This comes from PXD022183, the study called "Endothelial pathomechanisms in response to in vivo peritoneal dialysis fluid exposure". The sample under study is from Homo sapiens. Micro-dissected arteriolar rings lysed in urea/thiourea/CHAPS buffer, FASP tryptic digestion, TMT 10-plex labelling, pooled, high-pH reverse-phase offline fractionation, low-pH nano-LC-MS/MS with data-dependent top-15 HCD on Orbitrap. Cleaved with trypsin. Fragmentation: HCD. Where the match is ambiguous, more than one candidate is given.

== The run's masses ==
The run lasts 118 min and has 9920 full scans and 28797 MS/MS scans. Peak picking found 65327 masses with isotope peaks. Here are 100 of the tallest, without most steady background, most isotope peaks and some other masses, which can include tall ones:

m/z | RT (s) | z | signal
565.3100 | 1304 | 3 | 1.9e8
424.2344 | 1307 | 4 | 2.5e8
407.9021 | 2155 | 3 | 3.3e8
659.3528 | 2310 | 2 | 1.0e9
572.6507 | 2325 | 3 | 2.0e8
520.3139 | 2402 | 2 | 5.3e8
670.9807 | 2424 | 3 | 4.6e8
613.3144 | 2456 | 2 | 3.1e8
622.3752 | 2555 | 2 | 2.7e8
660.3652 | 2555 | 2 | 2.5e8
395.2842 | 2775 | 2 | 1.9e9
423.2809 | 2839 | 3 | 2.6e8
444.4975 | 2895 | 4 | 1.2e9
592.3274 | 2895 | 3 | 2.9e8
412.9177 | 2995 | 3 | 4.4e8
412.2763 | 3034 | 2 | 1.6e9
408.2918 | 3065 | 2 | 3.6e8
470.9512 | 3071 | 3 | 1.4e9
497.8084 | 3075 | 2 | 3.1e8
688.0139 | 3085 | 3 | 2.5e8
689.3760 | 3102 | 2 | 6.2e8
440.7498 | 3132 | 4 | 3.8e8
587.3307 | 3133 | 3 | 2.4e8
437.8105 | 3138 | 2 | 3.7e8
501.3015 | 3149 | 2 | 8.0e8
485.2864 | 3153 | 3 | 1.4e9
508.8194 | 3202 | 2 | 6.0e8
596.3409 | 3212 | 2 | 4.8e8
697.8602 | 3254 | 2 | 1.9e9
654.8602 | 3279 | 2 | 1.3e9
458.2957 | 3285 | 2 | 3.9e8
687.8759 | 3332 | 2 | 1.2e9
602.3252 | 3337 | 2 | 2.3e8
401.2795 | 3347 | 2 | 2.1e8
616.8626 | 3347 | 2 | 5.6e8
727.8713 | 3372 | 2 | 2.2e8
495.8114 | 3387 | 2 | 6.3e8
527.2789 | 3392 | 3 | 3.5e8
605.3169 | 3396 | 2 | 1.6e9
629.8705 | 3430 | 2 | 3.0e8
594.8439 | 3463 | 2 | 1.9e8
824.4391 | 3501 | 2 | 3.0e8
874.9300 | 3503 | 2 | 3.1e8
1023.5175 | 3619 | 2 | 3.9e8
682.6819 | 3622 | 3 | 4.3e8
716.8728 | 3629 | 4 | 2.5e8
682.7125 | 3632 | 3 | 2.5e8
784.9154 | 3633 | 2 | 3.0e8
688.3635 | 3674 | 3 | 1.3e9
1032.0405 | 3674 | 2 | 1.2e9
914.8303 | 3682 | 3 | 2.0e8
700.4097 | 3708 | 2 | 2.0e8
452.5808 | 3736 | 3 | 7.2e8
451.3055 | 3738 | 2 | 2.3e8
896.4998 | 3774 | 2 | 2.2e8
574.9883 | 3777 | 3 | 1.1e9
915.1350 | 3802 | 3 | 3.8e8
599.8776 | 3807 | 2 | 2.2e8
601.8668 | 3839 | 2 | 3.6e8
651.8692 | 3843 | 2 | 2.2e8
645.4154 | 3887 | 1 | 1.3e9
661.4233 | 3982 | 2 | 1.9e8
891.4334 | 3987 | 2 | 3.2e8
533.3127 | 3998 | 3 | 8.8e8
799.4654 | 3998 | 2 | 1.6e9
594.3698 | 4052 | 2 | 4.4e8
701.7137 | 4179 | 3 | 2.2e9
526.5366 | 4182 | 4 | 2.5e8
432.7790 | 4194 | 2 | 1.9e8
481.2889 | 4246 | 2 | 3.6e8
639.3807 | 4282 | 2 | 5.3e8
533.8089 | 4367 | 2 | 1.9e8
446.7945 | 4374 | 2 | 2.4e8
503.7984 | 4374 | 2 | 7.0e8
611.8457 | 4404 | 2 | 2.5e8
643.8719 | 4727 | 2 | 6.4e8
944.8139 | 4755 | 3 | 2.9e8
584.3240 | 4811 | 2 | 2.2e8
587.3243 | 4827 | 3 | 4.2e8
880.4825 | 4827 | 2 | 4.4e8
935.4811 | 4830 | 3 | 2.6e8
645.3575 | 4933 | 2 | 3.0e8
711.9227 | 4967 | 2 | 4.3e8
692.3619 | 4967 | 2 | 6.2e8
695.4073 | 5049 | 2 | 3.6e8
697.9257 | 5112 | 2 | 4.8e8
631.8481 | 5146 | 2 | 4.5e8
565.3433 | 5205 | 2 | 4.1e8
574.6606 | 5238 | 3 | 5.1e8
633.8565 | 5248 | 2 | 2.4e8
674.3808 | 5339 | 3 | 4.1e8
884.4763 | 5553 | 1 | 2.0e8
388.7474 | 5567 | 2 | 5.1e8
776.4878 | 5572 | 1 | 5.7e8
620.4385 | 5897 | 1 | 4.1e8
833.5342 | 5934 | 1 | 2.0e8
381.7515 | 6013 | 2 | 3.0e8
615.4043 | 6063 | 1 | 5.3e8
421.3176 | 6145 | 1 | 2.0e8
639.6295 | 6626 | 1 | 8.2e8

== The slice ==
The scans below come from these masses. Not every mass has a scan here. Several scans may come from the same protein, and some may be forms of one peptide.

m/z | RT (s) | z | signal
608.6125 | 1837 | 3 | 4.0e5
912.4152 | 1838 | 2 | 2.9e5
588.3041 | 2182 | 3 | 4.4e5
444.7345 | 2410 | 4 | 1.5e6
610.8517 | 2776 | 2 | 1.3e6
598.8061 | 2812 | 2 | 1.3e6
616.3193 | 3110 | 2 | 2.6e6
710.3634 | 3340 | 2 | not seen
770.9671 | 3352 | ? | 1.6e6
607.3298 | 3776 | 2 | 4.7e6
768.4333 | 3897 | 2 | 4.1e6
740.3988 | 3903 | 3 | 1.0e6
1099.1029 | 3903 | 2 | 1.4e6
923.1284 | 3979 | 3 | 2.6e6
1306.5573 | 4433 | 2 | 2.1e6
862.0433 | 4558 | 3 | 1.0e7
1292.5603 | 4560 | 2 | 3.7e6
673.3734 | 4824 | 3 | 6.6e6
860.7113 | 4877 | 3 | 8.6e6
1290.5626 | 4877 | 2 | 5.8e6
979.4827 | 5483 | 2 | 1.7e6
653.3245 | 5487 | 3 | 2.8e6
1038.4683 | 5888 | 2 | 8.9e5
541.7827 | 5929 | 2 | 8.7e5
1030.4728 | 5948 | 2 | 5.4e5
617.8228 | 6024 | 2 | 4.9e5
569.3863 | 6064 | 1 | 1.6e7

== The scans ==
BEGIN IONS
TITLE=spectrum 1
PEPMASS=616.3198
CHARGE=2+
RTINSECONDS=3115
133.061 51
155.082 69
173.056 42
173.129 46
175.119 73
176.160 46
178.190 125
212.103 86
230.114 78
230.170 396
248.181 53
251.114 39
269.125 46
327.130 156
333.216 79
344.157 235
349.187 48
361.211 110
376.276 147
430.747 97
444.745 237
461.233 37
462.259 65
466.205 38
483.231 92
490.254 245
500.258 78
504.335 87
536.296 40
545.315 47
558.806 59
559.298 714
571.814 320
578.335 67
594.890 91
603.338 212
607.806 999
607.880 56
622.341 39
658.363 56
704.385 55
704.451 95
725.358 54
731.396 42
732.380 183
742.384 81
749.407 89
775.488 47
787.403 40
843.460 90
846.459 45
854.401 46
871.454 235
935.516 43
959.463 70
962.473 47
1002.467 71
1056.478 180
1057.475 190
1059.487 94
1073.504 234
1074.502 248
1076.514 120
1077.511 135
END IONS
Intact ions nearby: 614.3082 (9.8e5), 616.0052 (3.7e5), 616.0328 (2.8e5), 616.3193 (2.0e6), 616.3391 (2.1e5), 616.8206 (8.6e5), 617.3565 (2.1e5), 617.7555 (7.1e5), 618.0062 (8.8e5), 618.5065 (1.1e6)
Fragment assignments:
ion	m/z
y1 +N	133.061
y4 +PGG	344.157
y5 +R	500.258
y7 +LE	742.384
b1 +[+229.1629]-M	361.211
b2 +E	490.254
b3 +L	603.338
b4 +E	732.380
b5++ +R	444.745
y2-NH3	173.056
y4-NH3	327.130
y5-NH3	483.231
y7-NH3	725.358
y8-NH3	854.401
b5-NH3	871.454
a1	333.216
a2	462.259
a4	704.385
precursor-NH3++	607.806
internal PGG	212.103
whole tag	230.170
Proposed sequence: [+229.1629]-MELERPGGN, high
Protein: Fibrinogen alpha chain (FGA, P02671)

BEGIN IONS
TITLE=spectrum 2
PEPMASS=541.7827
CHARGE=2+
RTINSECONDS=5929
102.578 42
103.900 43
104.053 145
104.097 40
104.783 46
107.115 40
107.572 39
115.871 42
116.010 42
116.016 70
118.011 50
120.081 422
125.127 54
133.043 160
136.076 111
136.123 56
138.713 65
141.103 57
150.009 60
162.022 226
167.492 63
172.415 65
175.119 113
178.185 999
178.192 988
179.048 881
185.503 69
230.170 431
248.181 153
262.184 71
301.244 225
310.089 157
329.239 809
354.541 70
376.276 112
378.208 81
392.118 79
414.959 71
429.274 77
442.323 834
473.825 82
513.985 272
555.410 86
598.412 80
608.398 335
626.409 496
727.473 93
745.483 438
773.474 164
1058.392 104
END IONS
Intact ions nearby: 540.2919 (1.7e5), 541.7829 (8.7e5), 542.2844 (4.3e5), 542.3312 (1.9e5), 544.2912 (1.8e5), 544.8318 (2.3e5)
Fragment assignments:
ion	m/z
y1 +C[+57.0215]	179.048
y2 +M	310.089
b1 +[+229.1629]-V	329.239
b2 +I	442.323
b4 +PS	626.409
b5 +F	773.474
b4-H2O	608.398
a1	301.244
a4	598.412
a5	745.483
imm. M	104.053
imm. F	120.081
imm. C(cam)	133.043
whole tag	230.170
Proposed sequence: [+229.1629]-VIPSFMC[+57.0215], high
Protein: Peptidyl-prolyl cis-trans isomerase F, mitochondrial (PPIF, P30405)

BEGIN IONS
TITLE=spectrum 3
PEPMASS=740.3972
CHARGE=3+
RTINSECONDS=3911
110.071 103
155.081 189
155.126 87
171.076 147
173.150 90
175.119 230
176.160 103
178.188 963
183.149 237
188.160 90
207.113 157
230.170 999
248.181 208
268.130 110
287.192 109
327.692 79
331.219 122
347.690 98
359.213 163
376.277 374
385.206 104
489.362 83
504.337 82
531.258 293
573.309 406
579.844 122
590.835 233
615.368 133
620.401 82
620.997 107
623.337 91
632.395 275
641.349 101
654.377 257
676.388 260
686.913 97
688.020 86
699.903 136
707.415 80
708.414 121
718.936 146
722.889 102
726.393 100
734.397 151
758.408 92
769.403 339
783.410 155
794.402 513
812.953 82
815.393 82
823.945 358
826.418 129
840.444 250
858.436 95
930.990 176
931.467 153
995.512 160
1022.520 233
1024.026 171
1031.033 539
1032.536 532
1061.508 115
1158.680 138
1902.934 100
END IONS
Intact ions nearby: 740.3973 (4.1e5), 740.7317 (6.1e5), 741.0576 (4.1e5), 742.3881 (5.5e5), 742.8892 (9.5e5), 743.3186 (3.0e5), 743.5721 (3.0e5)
Fragment assignments:
ion	m/z
y1 +K[+229.1629]	376.277
y2 +Q	504.337
y3 +Q	632.395
y4 +D[+21.9819]	769.403
y4++	385.206
y6 +YE	1061.508
y6++	531.258
y9++ +LK[+229.1629]D	823.945
y11++ +VD	930.990
y11+++	620.997
b1 +[+229.1629]-E	359.213
b3 +VD	573.309
b6 +LK[+229.1629]D	1158.680
b6++	579.844
b9++ +YED[+21.9819]	794.402
b10++ +Q	858.436
y3-NH3	615.368
a1	331.219
precursor-H2O+++	734.397
whole tag	230.170
Proposed sequence: [+229.1629]-EVDLK[+229.1629]DYEDQQK[+229.1629] and a sodium ion in place of a proton (+21.982 Da), position not fixed by the fragments, fairly high
Protein: Fibrinogen alpha chain (FGA, P02671)

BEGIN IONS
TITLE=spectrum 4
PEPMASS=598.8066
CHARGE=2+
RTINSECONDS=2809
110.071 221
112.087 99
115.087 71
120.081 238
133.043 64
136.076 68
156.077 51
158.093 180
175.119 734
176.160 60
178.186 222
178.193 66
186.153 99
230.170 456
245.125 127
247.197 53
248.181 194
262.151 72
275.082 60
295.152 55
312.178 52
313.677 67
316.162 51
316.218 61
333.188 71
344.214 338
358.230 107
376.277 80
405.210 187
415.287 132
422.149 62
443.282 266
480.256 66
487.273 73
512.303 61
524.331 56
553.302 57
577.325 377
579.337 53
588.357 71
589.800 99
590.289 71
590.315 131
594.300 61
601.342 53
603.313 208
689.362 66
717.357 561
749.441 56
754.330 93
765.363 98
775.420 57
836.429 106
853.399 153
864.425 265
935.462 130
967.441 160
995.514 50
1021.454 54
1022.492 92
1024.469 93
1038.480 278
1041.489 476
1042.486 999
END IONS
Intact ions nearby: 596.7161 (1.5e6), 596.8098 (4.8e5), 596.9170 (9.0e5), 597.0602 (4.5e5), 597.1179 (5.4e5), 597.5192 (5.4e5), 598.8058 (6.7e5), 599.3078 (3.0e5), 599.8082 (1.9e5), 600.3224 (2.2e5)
Fragment assignments:
ion	m/z
y1 +R	175.119
y2 +S	262.151
y3 +A	333.188
y4 +F	480.256
y5 +N	594.300
y6 +C[+57.0215]	754.330
y7 +V	853.399
b1 +[+229.1629]-N	344.214
b2 +V	443.282
b3 +C[+57.0215]	603.313
b4 +N	717.357
b5 +F	864.425
b6 +A	935.462
b7 +S	1022.492
y1-NH3	158.093
y2-NH3	245.125
y3-NH3	316.162
a1	316.218
a2	415.287
a4	689.362
a5	836.429
precursor-H2O++	589.800
precursor-NH3++	590.289
internal C[+57.0215]N	275.082
internal C[+57.0215]NF	422.149
imm. R-NH3	112.087
imm. F	120.081
imm. C(cam)	133.043
whole tag	230.170
Proposed sequence: [+229.1629]-NVC[+57.0215]NFASR, high
Protein: Collagen alpha-1(IV) chain (COL4A1, P02462) (or a close relative)

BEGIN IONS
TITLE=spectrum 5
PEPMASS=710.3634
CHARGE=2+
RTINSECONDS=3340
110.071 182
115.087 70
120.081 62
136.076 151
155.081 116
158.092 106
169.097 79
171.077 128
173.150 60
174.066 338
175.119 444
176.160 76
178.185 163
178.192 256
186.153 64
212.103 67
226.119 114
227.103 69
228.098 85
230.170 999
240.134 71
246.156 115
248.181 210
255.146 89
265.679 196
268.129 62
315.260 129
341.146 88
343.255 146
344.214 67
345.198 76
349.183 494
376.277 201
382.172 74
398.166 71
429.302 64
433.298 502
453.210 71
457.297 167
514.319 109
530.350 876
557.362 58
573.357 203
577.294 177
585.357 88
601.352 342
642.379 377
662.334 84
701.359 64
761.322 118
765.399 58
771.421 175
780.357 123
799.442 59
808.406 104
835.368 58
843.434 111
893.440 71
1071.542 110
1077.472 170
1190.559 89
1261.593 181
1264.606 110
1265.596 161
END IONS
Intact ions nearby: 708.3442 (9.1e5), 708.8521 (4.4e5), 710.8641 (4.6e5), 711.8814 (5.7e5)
Fragment assignments:
ion	m/z
y1 +R	175.119
y3 +SS	349.183
y5 +VE	577.294
y9	1077.472
b1 +[+229.1629]-L	343.255
b5	843.434
b7 +VE	1071.542
y1-NH3	158.092
a1	315.260
precursor-H2O++	701.359
whole tag	230.170
Proposed sequence: [+229.1629]-LP[+15.9949]EEEVESSR, low
Protein: Pericentriolar material 1 protein (PCM1, Q15154), if the peptide is right

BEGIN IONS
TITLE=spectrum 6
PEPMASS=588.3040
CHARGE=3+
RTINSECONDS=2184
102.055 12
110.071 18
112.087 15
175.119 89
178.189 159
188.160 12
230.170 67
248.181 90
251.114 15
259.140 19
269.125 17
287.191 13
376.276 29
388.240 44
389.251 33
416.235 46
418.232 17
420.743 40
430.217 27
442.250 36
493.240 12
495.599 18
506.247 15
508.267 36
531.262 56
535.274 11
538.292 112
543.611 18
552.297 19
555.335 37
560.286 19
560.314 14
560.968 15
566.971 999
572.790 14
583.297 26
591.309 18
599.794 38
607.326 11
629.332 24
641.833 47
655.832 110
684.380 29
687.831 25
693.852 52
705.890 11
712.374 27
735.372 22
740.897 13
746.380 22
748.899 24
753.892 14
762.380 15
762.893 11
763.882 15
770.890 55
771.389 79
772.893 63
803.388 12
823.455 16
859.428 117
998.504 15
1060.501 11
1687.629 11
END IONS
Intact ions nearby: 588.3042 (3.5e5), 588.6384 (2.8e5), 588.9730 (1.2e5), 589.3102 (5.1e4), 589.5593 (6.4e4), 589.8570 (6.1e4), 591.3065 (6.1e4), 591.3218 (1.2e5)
Fragment assignments:
ion	m/z
y1 +R	175.119
y3 +IT	389.251
y7	746.380
y8 +P[+15.9949]	859.428
y8++	430.217
y9++ +R	508.267
y10++ +E	572.790
y11++ +L	629.332
y12++ +E	693.852
b2 +[+229.1629]-M[+15.9949]E	506.247
b10++	687.831
y2-NH3	259.140
y9-NH3	998.504
b2-CH4SO	442.250
b3-CH4SO	555.335
b4-CH4SO	684.380
b11-H2O++	735.372
precursor-CH4SO+++	566.971
imm. E	102.055
imm. R-NH3	112.087
whole tag	230.170
Proposed sequence: [+229.1629]-M[+15.9949]ELERP[+15.9949]GGNEITR, medium
Protein: Fibrinogen alpha chain (FGA, P02671), if the peptide is right

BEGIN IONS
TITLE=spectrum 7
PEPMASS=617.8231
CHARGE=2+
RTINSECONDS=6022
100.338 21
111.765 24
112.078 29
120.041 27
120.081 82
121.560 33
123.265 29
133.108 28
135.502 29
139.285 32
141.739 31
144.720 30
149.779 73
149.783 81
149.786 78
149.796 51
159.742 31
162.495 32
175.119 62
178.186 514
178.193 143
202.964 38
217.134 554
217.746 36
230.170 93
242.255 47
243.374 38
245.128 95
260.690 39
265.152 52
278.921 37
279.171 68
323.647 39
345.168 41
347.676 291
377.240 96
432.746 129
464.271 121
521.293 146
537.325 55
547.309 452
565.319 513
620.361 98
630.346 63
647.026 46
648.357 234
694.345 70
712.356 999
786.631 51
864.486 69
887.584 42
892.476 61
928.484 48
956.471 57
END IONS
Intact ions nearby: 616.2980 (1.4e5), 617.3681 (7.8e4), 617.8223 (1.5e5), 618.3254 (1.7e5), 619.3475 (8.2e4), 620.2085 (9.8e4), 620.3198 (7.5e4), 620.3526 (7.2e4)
Fragment assignments:
ion	m/z
y2 +LF	279.171
b1 +[+229.1629]-F	377.240
b2 +S	464.271
b3 +T	565.319
b4 +M[+15.9949]	712.356
b6 +PF	956.471
b3-H2O	547.309
b4-CH4SO	648.357
b4-H2O	694.345
b6-CH4SO	892.476
a3	537.325
a6	928.484
internal PF-CO	217.134
internal PF	245.128
imm. F	120.081
whole tag	230.170
Proposed sequence: [+229.1629]-FSTM[+15.9949]PFLF, high
Protein: Collagen alpha-1(IV) chain (COL4A1, P02462)

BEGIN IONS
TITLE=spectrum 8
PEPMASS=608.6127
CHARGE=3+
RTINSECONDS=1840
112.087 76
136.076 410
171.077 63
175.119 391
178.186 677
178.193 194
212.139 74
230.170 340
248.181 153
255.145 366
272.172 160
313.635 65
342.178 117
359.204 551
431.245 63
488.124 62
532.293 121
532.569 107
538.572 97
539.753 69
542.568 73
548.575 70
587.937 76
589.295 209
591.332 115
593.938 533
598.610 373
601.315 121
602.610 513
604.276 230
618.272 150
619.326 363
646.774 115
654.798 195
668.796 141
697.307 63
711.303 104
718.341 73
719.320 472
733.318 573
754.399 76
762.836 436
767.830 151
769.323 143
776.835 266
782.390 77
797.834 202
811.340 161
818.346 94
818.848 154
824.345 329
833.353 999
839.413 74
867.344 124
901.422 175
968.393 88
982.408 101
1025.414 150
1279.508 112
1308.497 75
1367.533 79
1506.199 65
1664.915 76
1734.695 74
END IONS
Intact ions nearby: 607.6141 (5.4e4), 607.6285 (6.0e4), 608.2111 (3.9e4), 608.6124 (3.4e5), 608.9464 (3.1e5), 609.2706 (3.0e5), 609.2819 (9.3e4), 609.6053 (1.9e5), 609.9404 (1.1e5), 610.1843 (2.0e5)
Fragment assignments:
ion	m/z
y1 +R	175.119
y2 +P	272.172
y3 +S	359.204
y5 +TE	589.295
y12++	646.774
y15++ +GST	769.323
b3 +[+229.1629]-GGS	431.245
b4 +T	532.293
b5 +S	619.326
b6 +Y	782.390
b7 +G	839.413
y2-NH3	255.145
y3-NH3	342.178
y8-NH3	867.344
y9-NH3	968.393
y10-NH3	1025.414
b5-H2O	601.315
a5	591.332
a6	754.399
precursor-H2O+++	602.610
imm. R-NH3	112.087
imm. Y	136.076
whole tag	230.170
Proposed sequence: [+229.1629]-GGSTSYGTGSETESPR + a sodium ion in place of a proton (+21.982 Da) (site open), fairly high
Protein: Fibrinogen alpha chain (FGA, P02671)

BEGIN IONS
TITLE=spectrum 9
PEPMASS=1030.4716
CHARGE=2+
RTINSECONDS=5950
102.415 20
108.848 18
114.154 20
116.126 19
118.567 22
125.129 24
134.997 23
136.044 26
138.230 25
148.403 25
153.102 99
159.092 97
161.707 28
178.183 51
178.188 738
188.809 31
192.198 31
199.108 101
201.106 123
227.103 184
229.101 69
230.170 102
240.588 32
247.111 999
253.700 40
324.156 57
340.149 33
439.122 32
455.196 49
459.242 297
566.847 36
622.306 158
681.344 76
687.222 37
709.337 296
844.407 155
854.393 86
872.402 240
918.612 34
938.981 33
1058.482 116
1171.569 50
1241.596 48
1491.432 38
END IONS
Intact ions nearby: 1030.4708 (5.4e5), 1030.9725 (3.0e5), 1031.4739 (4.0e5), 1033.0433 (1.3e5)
Fragment assignments:
ion	m/z
y2 +PM	247.111
b2 +[+229.1629]-ND	459.242
b3 +Y	622.306
b4 +S	709.337
b5 +Y	872.402
b6 +W	1058.482
b7 +L	1171.569
y2-H2O	229.101
b5-H2O	854.393
a4	681.344
a5	844.407
internal TP	199.108
internal PE	227.103
internal PEP	324.156
internal PEPM	455.196
imm. W	159.092
whole tag	230.170
Proposed sequence: [+229.1629]-NDYSYWLSTPEPMPM, high
Protein: Collagen alpha-1(IV) chain (COL4A1, P02462) (or a close relative)

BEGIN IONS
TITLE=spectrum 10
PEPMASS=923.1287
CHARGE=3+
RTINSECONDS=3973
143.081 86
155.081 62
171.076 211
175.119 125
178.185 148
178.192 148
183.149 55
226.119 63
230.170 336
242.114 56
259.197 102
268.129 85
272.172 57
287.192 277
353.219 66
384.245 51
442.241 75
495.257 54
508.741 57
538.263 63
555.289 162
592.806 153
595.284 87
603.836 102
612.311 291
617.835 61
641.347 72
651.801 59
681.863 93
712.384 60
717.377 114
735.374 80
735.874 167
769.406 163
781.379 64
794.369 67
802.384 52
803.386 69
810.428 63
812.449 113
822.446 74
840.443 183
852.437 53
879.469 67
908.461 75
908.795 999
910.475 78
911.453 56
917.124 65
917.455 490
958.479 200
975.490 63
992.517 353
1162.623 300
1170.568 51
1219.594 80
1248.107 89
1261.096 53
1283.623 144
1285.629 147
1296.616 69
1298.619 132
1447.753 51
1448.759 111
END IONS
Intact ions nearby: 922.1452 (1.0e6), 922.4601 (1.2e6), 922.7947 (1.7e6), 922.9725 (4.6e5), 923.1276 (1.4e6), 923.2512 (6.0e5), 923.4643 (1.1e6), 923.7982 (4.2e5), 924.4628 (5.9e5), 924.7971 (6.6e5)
Fragment assignments: nothing assigned
Proposed sequence: unidentified

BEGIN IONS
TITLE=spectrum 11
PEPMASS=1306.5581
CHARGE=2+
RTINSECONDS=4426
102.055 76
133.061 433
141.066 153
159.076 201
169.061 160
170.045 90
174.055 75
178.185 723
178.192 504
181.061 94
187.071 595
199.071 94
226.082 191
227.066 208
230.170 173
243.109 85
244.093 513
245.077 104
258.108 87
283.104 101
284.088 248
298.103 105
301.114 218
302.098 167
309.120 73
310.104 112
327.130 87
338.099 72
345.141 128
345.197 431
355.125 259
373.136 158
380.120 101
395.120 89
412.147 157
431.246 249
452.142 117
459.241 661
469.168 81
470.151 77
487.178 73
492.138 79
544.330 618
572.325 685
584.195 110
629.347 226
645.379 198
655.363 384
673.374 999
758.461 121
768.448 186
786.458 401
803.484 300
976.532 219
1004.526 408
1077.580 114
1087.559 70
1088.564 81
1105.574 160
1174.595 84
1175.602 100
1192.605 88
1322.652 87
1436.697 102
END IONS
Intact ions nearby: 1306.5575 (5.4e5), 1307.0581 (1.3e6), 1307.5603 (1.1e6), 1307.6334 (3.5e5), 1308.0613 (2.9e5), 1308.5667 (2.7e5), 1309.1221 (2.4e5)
Fragment assignments:
ion	m/z
y1 +N	133.061
b1 +[+229.1629]-D	345.197
b2 +N	459.241
b3 +L	572.325
b4 +T	673.374
b5 +L	786.458
b6 +W[+31.9898]	1004.526
b7 +T	1105.574
b8 +S	1192.605
y2-H2O	244.093
y2-NH3	245.077
y3-H2O	301.114
y3-NH3	302.098
y5-H2O	487.178
b4-H2O	655.363
b5-H2O	768.448
b7-H2O	1087.559
b8-H2O	1174.595
a2	431.246
a3	544.330
a4	645.379
a5	758.461
a6	976.532
a7	1077.580
internal EG-CO	159.076
internal EG-H2O	169.061
internal EG	187.071
internal NQ	243.109
internal AGE	258.108
internal EGDA	373.136
imm. E	102.055
whole tag	230.170
b7-H2O 13C	1088.564
b8-H2O 13C	1175.602
Proposed sequence: [+229.1629]-DNLTLW[+31.9898]TSENQGDEGDAGEGEN, low
Protein: 14-3-3 protein beta/alpha (YWHAB, P31946), if the peptide is right

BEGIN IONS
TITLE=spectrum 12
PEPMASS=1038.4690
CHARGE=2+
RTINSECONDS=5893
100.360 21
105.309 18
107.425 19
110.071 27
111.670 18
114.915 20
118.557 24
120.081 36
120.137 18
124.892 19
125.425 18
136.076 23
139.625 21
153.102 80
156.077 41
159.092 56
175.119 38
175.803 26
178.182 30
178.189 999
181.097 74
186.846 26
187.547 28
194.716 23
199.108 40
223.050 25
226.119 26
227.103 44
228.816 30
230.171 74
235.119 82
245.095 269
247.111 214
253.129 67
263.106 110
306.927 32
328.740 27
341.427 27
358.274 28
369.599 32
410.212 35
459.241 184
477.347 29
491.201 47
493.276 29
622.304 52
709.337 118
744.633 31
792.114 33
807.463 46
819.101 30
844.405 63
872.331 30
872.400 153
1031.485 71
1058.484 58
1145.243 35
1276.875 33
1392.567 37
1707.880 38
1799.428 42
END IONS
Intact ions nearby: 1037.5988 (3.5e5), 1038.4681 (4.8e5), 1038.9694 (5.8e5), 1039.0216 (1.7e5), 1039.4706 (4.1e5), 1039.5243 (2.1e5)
Fragment assignments:
ion	m/z
y2 +P[+15.9949]M	263.106
y4 +PM	491.201
b2 +[+229.1629]-ND	459.241
b3 +Y	622.304
b4 +S	709.337
b5 +Y	872.400
b6 +W	1058.484
y2-H2O	245.095
a5	844.405
imm. Y	136.076
imm. W	159.092
whole tag	230.171
Proposed sequence: [+229.1629]-NDYSYWLSTPEPMP[+15.9949]M, low / [+229.1629]-NDYSYWLSTPEPM[+15.9949]PM, very low / [+229.1629]-NDYSYWLSTPEPMPM[+15.9949], very low / [+229.1629]-NDYSYWLSTPEP[+15.9949]MPM, very low
Positional isomers that this scan does not fully resolve.
Protein: Collagen alpha-1(IV) chain (COL4A1, P02462) (or a close relative)

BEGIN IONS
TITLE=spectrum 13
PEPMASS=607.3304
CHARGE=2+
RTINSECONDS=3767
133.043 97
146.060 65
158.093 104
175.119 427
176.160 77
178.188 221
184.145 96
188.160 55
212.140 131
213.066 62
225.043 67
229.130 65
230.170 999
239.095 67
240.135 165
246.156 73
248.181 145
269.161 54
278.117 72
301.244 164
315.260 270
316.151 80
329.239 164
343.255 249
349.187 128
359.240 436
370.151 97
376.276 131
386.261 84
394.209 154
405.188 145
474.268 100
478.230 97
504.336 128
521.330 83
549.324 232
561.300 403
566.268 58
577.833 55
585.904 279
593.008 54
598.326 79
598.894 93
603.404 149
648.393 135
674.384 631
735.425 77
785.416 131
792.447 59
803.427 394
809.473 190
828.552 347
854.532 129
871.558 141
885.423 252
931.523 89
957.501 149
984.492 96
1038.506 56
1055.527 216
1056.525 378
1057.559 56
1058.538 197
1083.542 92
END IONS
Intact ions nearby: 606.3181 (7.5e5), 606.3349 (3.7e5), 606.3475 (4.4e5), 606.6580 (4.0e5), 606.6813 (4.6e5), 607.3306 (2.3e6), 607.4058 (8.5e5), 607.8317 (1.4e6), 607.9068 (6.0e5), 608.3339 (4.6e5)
Fragment assignments:
ion	m/z
y1 +R	175.119
y5	566.268
y8 +GYV	885.423
b1 +[+229.1629]-V	329.239
b2 +G	386.261
b3 +Y	549.324
b4 +V	648.393
b5 +S	735.425
b6 +G	792.447
y1-NH3	158.093
y3-NH3	405.188
a1	301.244
a3	521.330
precursor-H2O++	598.326
whole tag	230.170
Proposed sequence: [+229.1629]-VGYVSGW[+3.9949]GR, fairly high
Protein: Haptoglobin (HP, P00738)

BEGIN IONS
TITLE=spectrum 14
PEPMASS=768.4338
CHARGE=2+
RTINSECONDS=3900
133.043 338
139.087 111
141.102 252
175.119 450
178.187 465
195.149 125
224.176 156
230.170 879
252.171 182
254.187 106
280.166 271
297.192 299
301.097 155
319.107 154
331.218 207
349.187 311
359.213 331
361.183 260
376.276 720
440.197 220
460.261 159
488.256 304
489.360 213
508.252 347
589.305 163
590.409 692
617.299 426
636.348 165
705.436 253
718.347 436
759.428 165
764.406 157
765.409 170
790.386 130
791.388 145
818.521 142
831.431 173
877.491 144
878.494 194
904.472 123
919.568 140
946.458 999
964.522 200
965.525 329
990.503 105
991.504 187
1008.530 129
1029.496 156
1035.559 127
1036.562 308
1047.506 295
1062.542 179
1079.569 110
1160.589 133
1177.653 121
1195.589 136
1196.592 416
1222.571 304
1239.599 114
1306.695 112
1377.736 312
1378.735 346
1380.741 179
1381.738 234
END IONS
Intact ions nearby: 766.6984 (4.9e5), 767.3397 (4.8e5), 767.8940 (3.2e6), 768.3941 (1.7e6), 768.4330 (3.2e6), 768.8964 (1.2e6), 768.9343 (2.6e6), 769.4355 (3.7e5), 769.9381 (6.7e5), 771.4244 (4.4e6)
Fragment assignments:
ion	m/z
y1 +K[+229.1629]	376.276
y2 +I	489.360
y3 +T	590.409
y4 +D	705.436
y5 +L	818.521
y6 +T	919.568
y8 +EE	1177.653
b1 +[+229.1629]-E	359.213
b2 +E	488.256
b3 +E	617.299
b4 +T	718.347
b5 +L	831.431
b6 +D	946.458
b7 +T	1047.506
b8 +I	1160.589
b7-H2O	1029.496
a1	331.218
a2	460.261
a3	589.305
precursor-H2O++	759.428
whole tag	230.170
Proposed sequence: [+229.1629]-EEETLDTIK[+229.1629], high
Protein: ATP-dependent RNA helicase DDX19A (DDX19A, Q9NUU7) (or a close relative)

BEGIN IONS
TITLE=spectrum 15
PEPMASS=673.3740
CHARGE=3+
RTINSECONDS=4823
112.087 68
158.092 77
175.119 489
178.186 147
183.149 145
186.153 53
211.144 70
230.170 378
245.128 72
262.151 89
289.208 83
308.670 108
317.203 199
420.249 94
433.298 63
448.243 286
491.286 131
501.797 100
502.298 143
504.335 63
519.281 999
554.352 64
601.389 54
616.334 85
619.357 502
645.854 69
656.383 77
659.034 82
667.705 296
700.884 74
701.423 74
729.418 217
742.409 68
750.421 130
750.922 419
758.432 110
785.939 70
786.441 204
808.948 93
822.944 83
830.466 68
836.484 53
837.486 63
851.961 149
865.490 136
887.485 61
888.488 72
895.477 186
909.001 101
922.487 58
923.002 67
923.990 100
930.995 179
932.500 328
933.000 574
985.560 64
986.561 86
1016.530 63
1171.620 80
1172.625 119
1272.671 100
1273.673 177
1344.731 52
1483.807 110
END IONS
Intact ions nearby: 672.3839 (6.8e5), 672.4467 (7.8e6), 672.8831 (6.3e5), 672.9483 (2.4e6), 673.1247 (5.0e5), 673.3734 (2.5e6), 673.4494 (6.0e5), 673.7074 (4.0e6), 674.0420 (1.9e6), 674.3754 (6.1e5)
Fragment assignments:
ion	m/z
y1 +R	175.119
y2 +S	262.151
y5 +PFI	619.357
y8++ +NIR	501.797
y13++	750.421
y14++ +A	785.939
b1 +[+229.1629]-S	317.203
b2 +M	448.243
b3 +A	519.281
b4 +P	616.334
b5 +I	729.418
b6 +T	830.466
b7 +G	887.485
b8 +E	1016.530
y1-NH3	158.092
y2-NH3	245.128
y6-NH3	758.432
y8-NH3	985.560
y10-NH3	1171.620
y11-NH3	1272.671
a1	289.208
a2	420.249
a3	491.286
a5	701.423
precursor-NH3+++	667.705
internal PI-CO	183.149
internal PI	211.144
imm. R-NH3	112.087
whole tag	230.170
Proposed sequence: [+229.1629]-SMAPITGENIRPFISR, high
Protein: Collagen alpha-1(IV) chain (COL4A1, P02462)

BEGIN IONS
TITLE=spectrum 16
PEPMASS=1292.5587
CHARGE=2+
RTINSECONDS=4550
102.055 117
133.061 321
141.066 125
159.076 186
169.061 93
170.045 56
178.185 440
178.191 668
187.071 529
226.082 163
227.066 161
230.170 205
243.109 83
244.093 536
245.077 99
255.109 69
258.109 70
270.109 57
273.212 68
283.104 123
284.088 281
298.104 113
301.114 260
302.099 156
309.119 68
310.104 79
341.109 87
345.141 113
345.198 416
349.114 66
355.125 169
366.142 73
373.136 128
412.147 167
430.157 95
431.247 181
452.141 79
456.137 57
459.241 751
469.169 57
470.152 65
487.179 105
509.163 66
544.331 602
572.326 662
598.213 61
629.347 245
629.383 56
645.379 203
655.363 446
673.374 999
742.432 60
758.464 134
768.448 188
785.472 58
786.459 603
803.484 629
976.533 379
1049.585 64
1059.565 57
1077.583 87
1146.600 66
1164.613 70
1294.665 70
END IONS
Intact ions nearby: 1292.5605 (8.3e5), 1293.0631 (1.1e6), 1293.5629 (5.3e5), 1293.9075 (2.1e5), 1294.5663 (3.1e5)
Fragment assignments:
ion	m/z
y1 +N	133.061
b1 +[+229.1629]-D	345.198
b2 +N	459.241
b3 +L	572.326
b4 +T	673.374
b5 +L	786.459
b6 +W[+3.9949]	976.533
b7 +T	1077.583
b8 +S	1164.613
y2-H2O	244.093
y2-NH3	245.077
y3-H2O	301.114
y3-NH3	302.099
y4-H2O	430.157
y5-H2O	487.179
b4-H2O	655.363
b5-H2O	768.448
b7-H2O	1059.565
b8-H2O	1146.600
a2	431.247
a3	544.331
a4	645.379
a5	758.464
a7	1049.585
internal EG-CO	159.076
internal EG-H2O	169.061
internal EG	187.071
internal NQ	243.109
internal AGE	258.109
internal EGDA	373.136
imm. E	102.055
whole tag	230.170
Proposed sequence: [+229.1629]-DNLTLW[+3.9949]TSENQGDEGDAGEGEN, low
Protein: 14-3-3 protein beta/alpha (YWHAB, P31946), if the peptide is right

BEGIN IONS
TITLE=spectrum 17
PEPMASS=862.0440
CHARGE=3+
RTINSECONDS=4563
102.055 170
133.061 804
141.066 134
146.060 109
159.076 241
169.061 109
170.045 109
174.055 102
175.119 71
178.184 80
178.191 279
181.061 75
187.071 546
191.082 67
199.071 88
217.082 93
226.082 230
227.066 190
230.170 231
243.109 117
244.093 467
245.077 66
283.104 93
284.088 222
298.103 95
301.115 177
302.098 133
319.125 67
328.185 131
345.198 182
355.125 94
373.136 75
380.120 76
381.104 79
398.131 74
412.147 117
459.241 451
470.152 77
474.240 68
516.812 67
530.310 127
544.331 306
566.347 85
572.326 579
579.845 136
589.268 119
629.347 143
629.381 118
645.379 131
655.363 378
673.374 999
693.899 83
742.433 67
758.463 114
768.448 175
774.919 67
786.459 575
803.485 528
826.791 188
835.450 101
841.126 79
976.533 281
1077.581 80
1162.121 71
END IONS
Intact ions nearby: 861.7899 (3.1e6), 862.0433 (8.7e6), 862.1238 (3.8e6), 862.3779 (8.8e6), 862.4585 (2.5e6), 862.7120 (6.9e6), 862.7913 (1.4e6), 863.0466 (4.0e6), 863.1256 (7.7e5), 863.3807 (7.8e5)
Fragment assignments:
ion	m/z
y1 +N	133.061
y3 +GE	319.125
b1 +[+229.1629]-D	345.198
b2 +N	459.241
b3 +L	572.326
b4 +T	673.374
b5 +L	786.459
b6 +W[+3.9949]	976.533
b7 +T	1077.581
y2-H2O	244.093
y2-NH3	245.077
y3-H2O	301.115
y3-NH3	302.098
b4-H2O	655.363
b5-H2O	768.448
a3	544.331
a4	645.379
a5	758.463
internal EG-CO	159.076
internal EG-H2O	169.061
internal EG	187.071
internal SE-H2O	199.071
internal SE	217.082
internal NQ	243.109
internal EGDA	373.136
imm. E	102.055
whole tag	230.170
Proposed sequence: [+229.1629]-DNLTLW[+3.9949]TSENQGDEGDAGEGEN, low
Protein: 14-3-3 protein beta/alpha (YWHAB, P31946), if the peptide is right

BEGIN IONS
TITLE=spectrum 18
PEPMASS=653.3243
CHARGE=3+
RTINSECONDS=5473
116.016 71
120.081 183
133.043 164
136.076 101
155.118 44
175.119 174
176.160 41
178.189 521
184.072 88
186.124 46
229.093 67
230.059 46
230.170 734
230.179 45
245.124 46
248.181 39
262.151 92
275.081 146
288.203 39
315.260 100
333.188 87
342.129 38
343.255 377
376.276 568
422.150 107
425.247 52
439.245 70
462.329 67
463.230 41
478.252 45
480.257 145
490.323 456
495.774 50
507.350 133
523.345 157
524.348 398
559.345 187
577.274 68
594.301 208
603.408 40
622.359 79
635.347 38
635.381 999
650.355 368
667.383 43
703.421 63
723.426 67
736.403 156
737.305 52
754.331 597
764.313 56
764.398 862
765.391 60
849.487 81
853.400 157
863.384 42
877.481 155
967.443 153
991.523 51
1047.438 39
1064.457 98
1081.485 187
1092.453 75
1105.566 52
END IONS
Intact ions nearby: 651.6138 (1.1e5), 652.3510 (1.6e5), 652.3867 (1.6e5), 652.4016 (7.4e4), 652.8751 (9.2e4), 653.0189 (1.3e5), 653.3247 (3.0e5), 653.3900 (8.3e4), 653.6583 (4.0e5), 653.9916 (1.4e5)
Against scan 4, the neutral mass is about 761.35 Da heavier. Shared peaks include that scan's y1, y2, y3, y4, y5, y6 and y7. Moved by the same mass: that scan's b1 to 1105.566 (b7 here).
Fragment assignments:
ion	m/z
y1 +R	175.119
y2 +S	262.151
y3 +A	333.188
y4 +F	480.257
y5 +N	594.301
y6 +C[+57.0215]	754.331
y7 +V	853.400
y8 +N	967.443
y9 +N	1081.485
b1 +[+229.1629]-L	343.255
b2 +F	490.323
b3 +C[+57.0215]	650.355
b4 +N	764.398
b5 +I	877.481
b6 +N	991.523
b7 +N	1105.566
y2-NH3	245.124
y4-NH3	463.230
y5-NH3	577.274
y6-NH3	737.305
y9-NH3	1064.457
a1	315.260
a2	462.329
a3	622.359
a4	736.403
a5	849.487
internal NN	229.093
internal C[+57.0215]N	275.081
internal FC[+57.0215]N	422.150
imm. F	120.081
imm. C(cam)	133.043
whole tag	230.170
Proposed sequence: [+229.1629]-LFC[+57.0215]NINNVC[+57.0215]NFASR, high
Protein: Collagen alpha-1(IV) chain (COL4A1, P02462)

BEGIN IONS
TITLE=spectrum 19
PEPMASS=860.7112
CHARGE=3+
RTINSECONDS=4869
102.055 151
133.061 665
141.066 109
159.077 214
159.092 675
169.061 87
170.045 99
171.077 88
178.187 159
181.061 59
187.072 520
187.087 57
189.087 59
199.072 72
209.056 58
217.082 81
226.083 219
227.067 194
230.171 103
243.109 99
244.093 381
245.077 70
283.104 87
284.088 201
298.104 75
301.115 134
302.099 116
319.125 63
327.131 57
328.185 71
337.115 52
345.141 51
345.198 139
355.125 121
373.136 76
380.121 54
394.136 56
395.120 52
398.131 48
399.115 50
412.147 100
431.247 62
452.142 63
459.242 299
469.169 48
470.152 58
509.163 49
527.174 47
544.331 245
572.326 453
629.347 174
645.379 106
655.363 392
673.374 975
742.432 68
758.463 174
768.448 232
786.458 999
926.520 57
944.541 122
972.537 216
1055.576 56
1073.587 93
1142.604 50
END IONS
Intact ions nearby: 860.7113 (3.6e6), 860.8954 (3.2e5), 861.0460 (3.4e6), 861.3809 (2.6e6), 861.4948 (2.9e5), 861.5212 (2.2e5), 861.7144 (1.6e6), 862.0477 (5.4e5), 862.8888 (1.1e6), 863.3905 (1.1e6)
Fragment assignments:
ion	m/z
y1 +N	133.061
y3 +GE	319.125
b1 +[+229.1629]-D	345.198
b2 +N	459.242
b3 +L	572.326
b4 +T	673.374
b5 +L	786.458
b6 +W	972.537
b7 +T	1073.587
y2-H2O	244.093
y2-NH3	245.077
y3-H2O	301.115
y3-NH3	302.099
b4-H2O	655.363
b5-H2O	768.448
b7-H2O	1055.576
b8-H2O	1142.604
a2	431.247
a3	544.331
a4	645.379
a5	758.463
a6	944.541
internal EG-CO	159.077
internal EG-H2O	169.061
internal TS-H2O	171.077
internal EG	187.072
internal TS	189.087
internal SE-H2O	199.072
internal SE	217.082
internal NQ	243.109
internal EGDA	373.136
imm. E	102.055
imm. W	159.092
whole tag	230.171
Proposed sequence: [+229.1629]-DNLTLWTSENQGDEGDAGEGEN, fairly high
Protein: 14-3-3 protein beta/alpha (YWHAB, P31946)

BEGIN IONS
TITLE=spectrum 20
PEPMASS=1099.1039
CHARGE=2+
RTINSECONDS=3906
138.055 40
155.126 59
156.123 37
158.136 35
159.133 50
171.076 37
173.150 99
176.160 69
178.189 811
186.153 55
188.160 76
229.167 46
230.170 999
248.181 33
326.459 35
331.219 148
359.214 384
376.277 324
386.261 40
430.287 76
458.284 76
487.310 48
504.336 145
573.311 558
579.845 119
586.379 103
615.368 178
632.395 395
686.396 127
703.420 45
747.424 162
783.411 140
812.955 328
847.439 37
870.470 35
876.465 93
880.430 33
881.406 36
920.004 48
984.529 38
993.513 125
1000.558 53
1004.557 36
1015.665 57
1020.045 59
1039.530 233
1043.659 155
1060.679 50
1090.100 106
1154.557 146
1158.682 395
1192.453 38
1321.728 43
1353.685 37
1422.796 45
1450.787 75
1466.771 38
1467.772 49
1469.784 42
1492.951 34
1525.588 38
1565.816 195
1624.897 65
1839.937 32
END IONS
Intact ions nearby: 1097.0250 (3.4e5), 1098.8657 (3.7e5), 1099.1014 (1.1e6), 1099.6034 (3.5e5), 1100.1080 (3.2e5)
Against scan 3, the neutral mass is about 21.98 Da lighter. The peaks in common include scan 3's b1, b3, b6, b6++, y1, y2 and y3. Moved by the same mass, divided by the ion's charge: that scan's b9++ to 783.411, b10++ to 847.439, y4 to 747.424, y6 to 1039.530, y9++ to 812.955.
Fragment assignments:
ion	m/z
y1 +K[+229.1629]	376.277
y2 +Q	504.336
y3 +Q	632.395
y4 +D	747.424
y5 +E	876.465
y6 +Y	1039.530
y7 +D	1154.557
y9 +LK[+229.1629]	1624.897
y9++	812.955
y10++ +D	870.470
y11++ +V	920.004
b1 +[+229.1629]-E	359.214
b2 +V	458.284
b3 +D	573.311
b4 +L	686.396
b5 +K[+229.1629]	1043.659
b6 +D	1158.682
b6++	579.845
b8 +YE	1450.787
b9 +D	1565.816
b9++	783.411
b10++ +Q	847.439
y2-NH3	487.310
y3-NH3	615.368
a1	331.219
a2	430.287
a5	1015.665
a8	1422.796
precursor-H2O++	1090.100
internal DLK[+229.1629]	586.379
whole tag	230.170
Proposed sequence: [+229.1629]-EVDLK[+229.1629]DYEDQQK[+229.1629], high
Protein: Fibrinogen alpha chain (FGA, P02671)

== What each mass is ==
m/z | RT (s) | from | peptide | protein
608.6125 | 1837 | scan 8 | [+229.1629]-GGSTSYGTGSETESPR plus a sodium ion in place of a proton (+21.982 Da), site not determined | FGA
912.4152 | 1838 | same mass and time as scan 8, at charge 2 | [+229.1629]-GGSTSYGTGSETESPR, carrying a sodium ion in place of a proton (+21.982 Da) at an undetermined site | FGA
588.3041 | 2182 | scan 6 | [+229.1629]-M[+15.9949]ELERP[+15.9949]GGNEITR (uncertain) | FGA, if the peptide is right
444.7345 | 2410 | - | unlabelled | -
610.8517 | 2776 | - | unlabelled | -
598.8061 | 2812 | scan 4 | [+229.1629]-NVC[+57.0215]NFASR | COL4A1 (or a close relative)
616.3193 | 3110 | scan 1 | [+229.1629]-MELERPGGN | FGA
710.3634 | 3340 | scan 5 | [+229.1629]-LP[+15.9949]EEEVESSR (uncertain) | PCM1, if the peptide is right
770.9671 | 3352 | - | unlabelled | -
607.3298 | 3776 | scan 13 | [+229.1629]-VGYVSGW[+3.9949]GR | HP
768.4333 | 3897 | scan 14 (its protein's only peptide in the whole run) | [+229.1629]-EEETLDTIK[+229.1629] | DDX19A (or a close relative) (rests on one peptide)
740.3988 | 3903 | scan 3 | [+229.1629]-EVDLK[+229.1629]DYEDQQK[+229.1629] and a sodium ion in place of a proton (+21.982 Da), position not fixed by the fragments | FGA
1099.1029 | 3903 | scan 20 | [+229.1629]-EVDLK[+229.1629]DYEDQQK[+229.1629] | FGA
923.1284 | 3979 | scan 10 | unlabelled | -
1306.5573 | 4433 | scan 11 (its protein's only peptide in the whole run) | [+229.1629]-DNLTLW[+31.9898]TSENQGDEGDAGEGEN (only a guess) | YWHAB, if the peptide is right (rests on one peptide)
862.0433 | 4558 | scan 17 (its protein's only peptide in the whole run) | [+229.1629]-DNLTLW[+3.9949]TSENQGDEGDAGEGEN (only a guess) | YWHAB, if the peptide is right (rests on one peptide)
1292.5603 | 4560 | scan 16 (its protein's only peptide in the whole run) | [+229.1629]-DNLTLW[+3.9949]TSENQGDEGDAGEGEN (only a guess) | YWHAB, if the peptide is right (rests on one peptide)
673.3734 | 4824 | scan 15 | [+229.1629]-SMAPITGENIRPFISR | COL4A1
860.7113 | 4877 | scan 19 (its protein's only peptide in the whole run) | [+229.1629]-DNLTLWTSENQGDEGDAGEGEN | YWHAB (rests on one peptide)
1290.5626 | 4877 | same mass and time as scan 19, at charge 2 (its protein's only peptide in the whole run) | [+229.1629]-DNLTLWTSENQGDEGDAGEGEN | YWHAB (rests on one peptide)
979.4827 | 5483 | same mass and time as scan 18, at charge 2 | [+229.1629]-LFC[+57.0215]NINNVC[+57.0215]NFASR | COL4A1
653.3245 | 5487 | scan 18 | [+229.1629]-LFC[+57.0215]NINNVC[+57.0215]NFASR | COL4A1
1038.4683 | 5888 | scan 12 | [+229.1629]-NDYSYWLSTPEPMP[+15.9949]M (site uncertain) | COL4A1 (or a close relative)
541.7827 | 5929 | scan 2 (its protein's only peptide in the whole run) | [+229.1629]-VIPSFMC[+57.0215] | PPIF (rests on one peptide)
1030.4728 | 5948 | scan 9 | [+229.1629]-NDYSYWLSTPEPMPM | COL4A1 (or a close relative)
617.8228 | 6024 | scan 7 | [+229.1629]-FSTM[+15.9949]PFLF | COL4A1
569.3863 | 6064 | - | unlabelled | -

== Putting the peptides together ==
- Scans 1, 3, 8 and 20: 3 peptides of Fibrinogen alpha chain (FGA, P02671). These scans cover residues 191-202, 259-267 and 272-287 of its 866 residues. Scan 6 may belong here too.
- Scans 4, 7, 9, 12, 15 and 18: 5 peptides of Collagen alpha-1(IV) chain (COL4A1, P02462). These scans cover residues 1497-1547 of its 1669 residues. 2 of the peptides could also come from a close relative.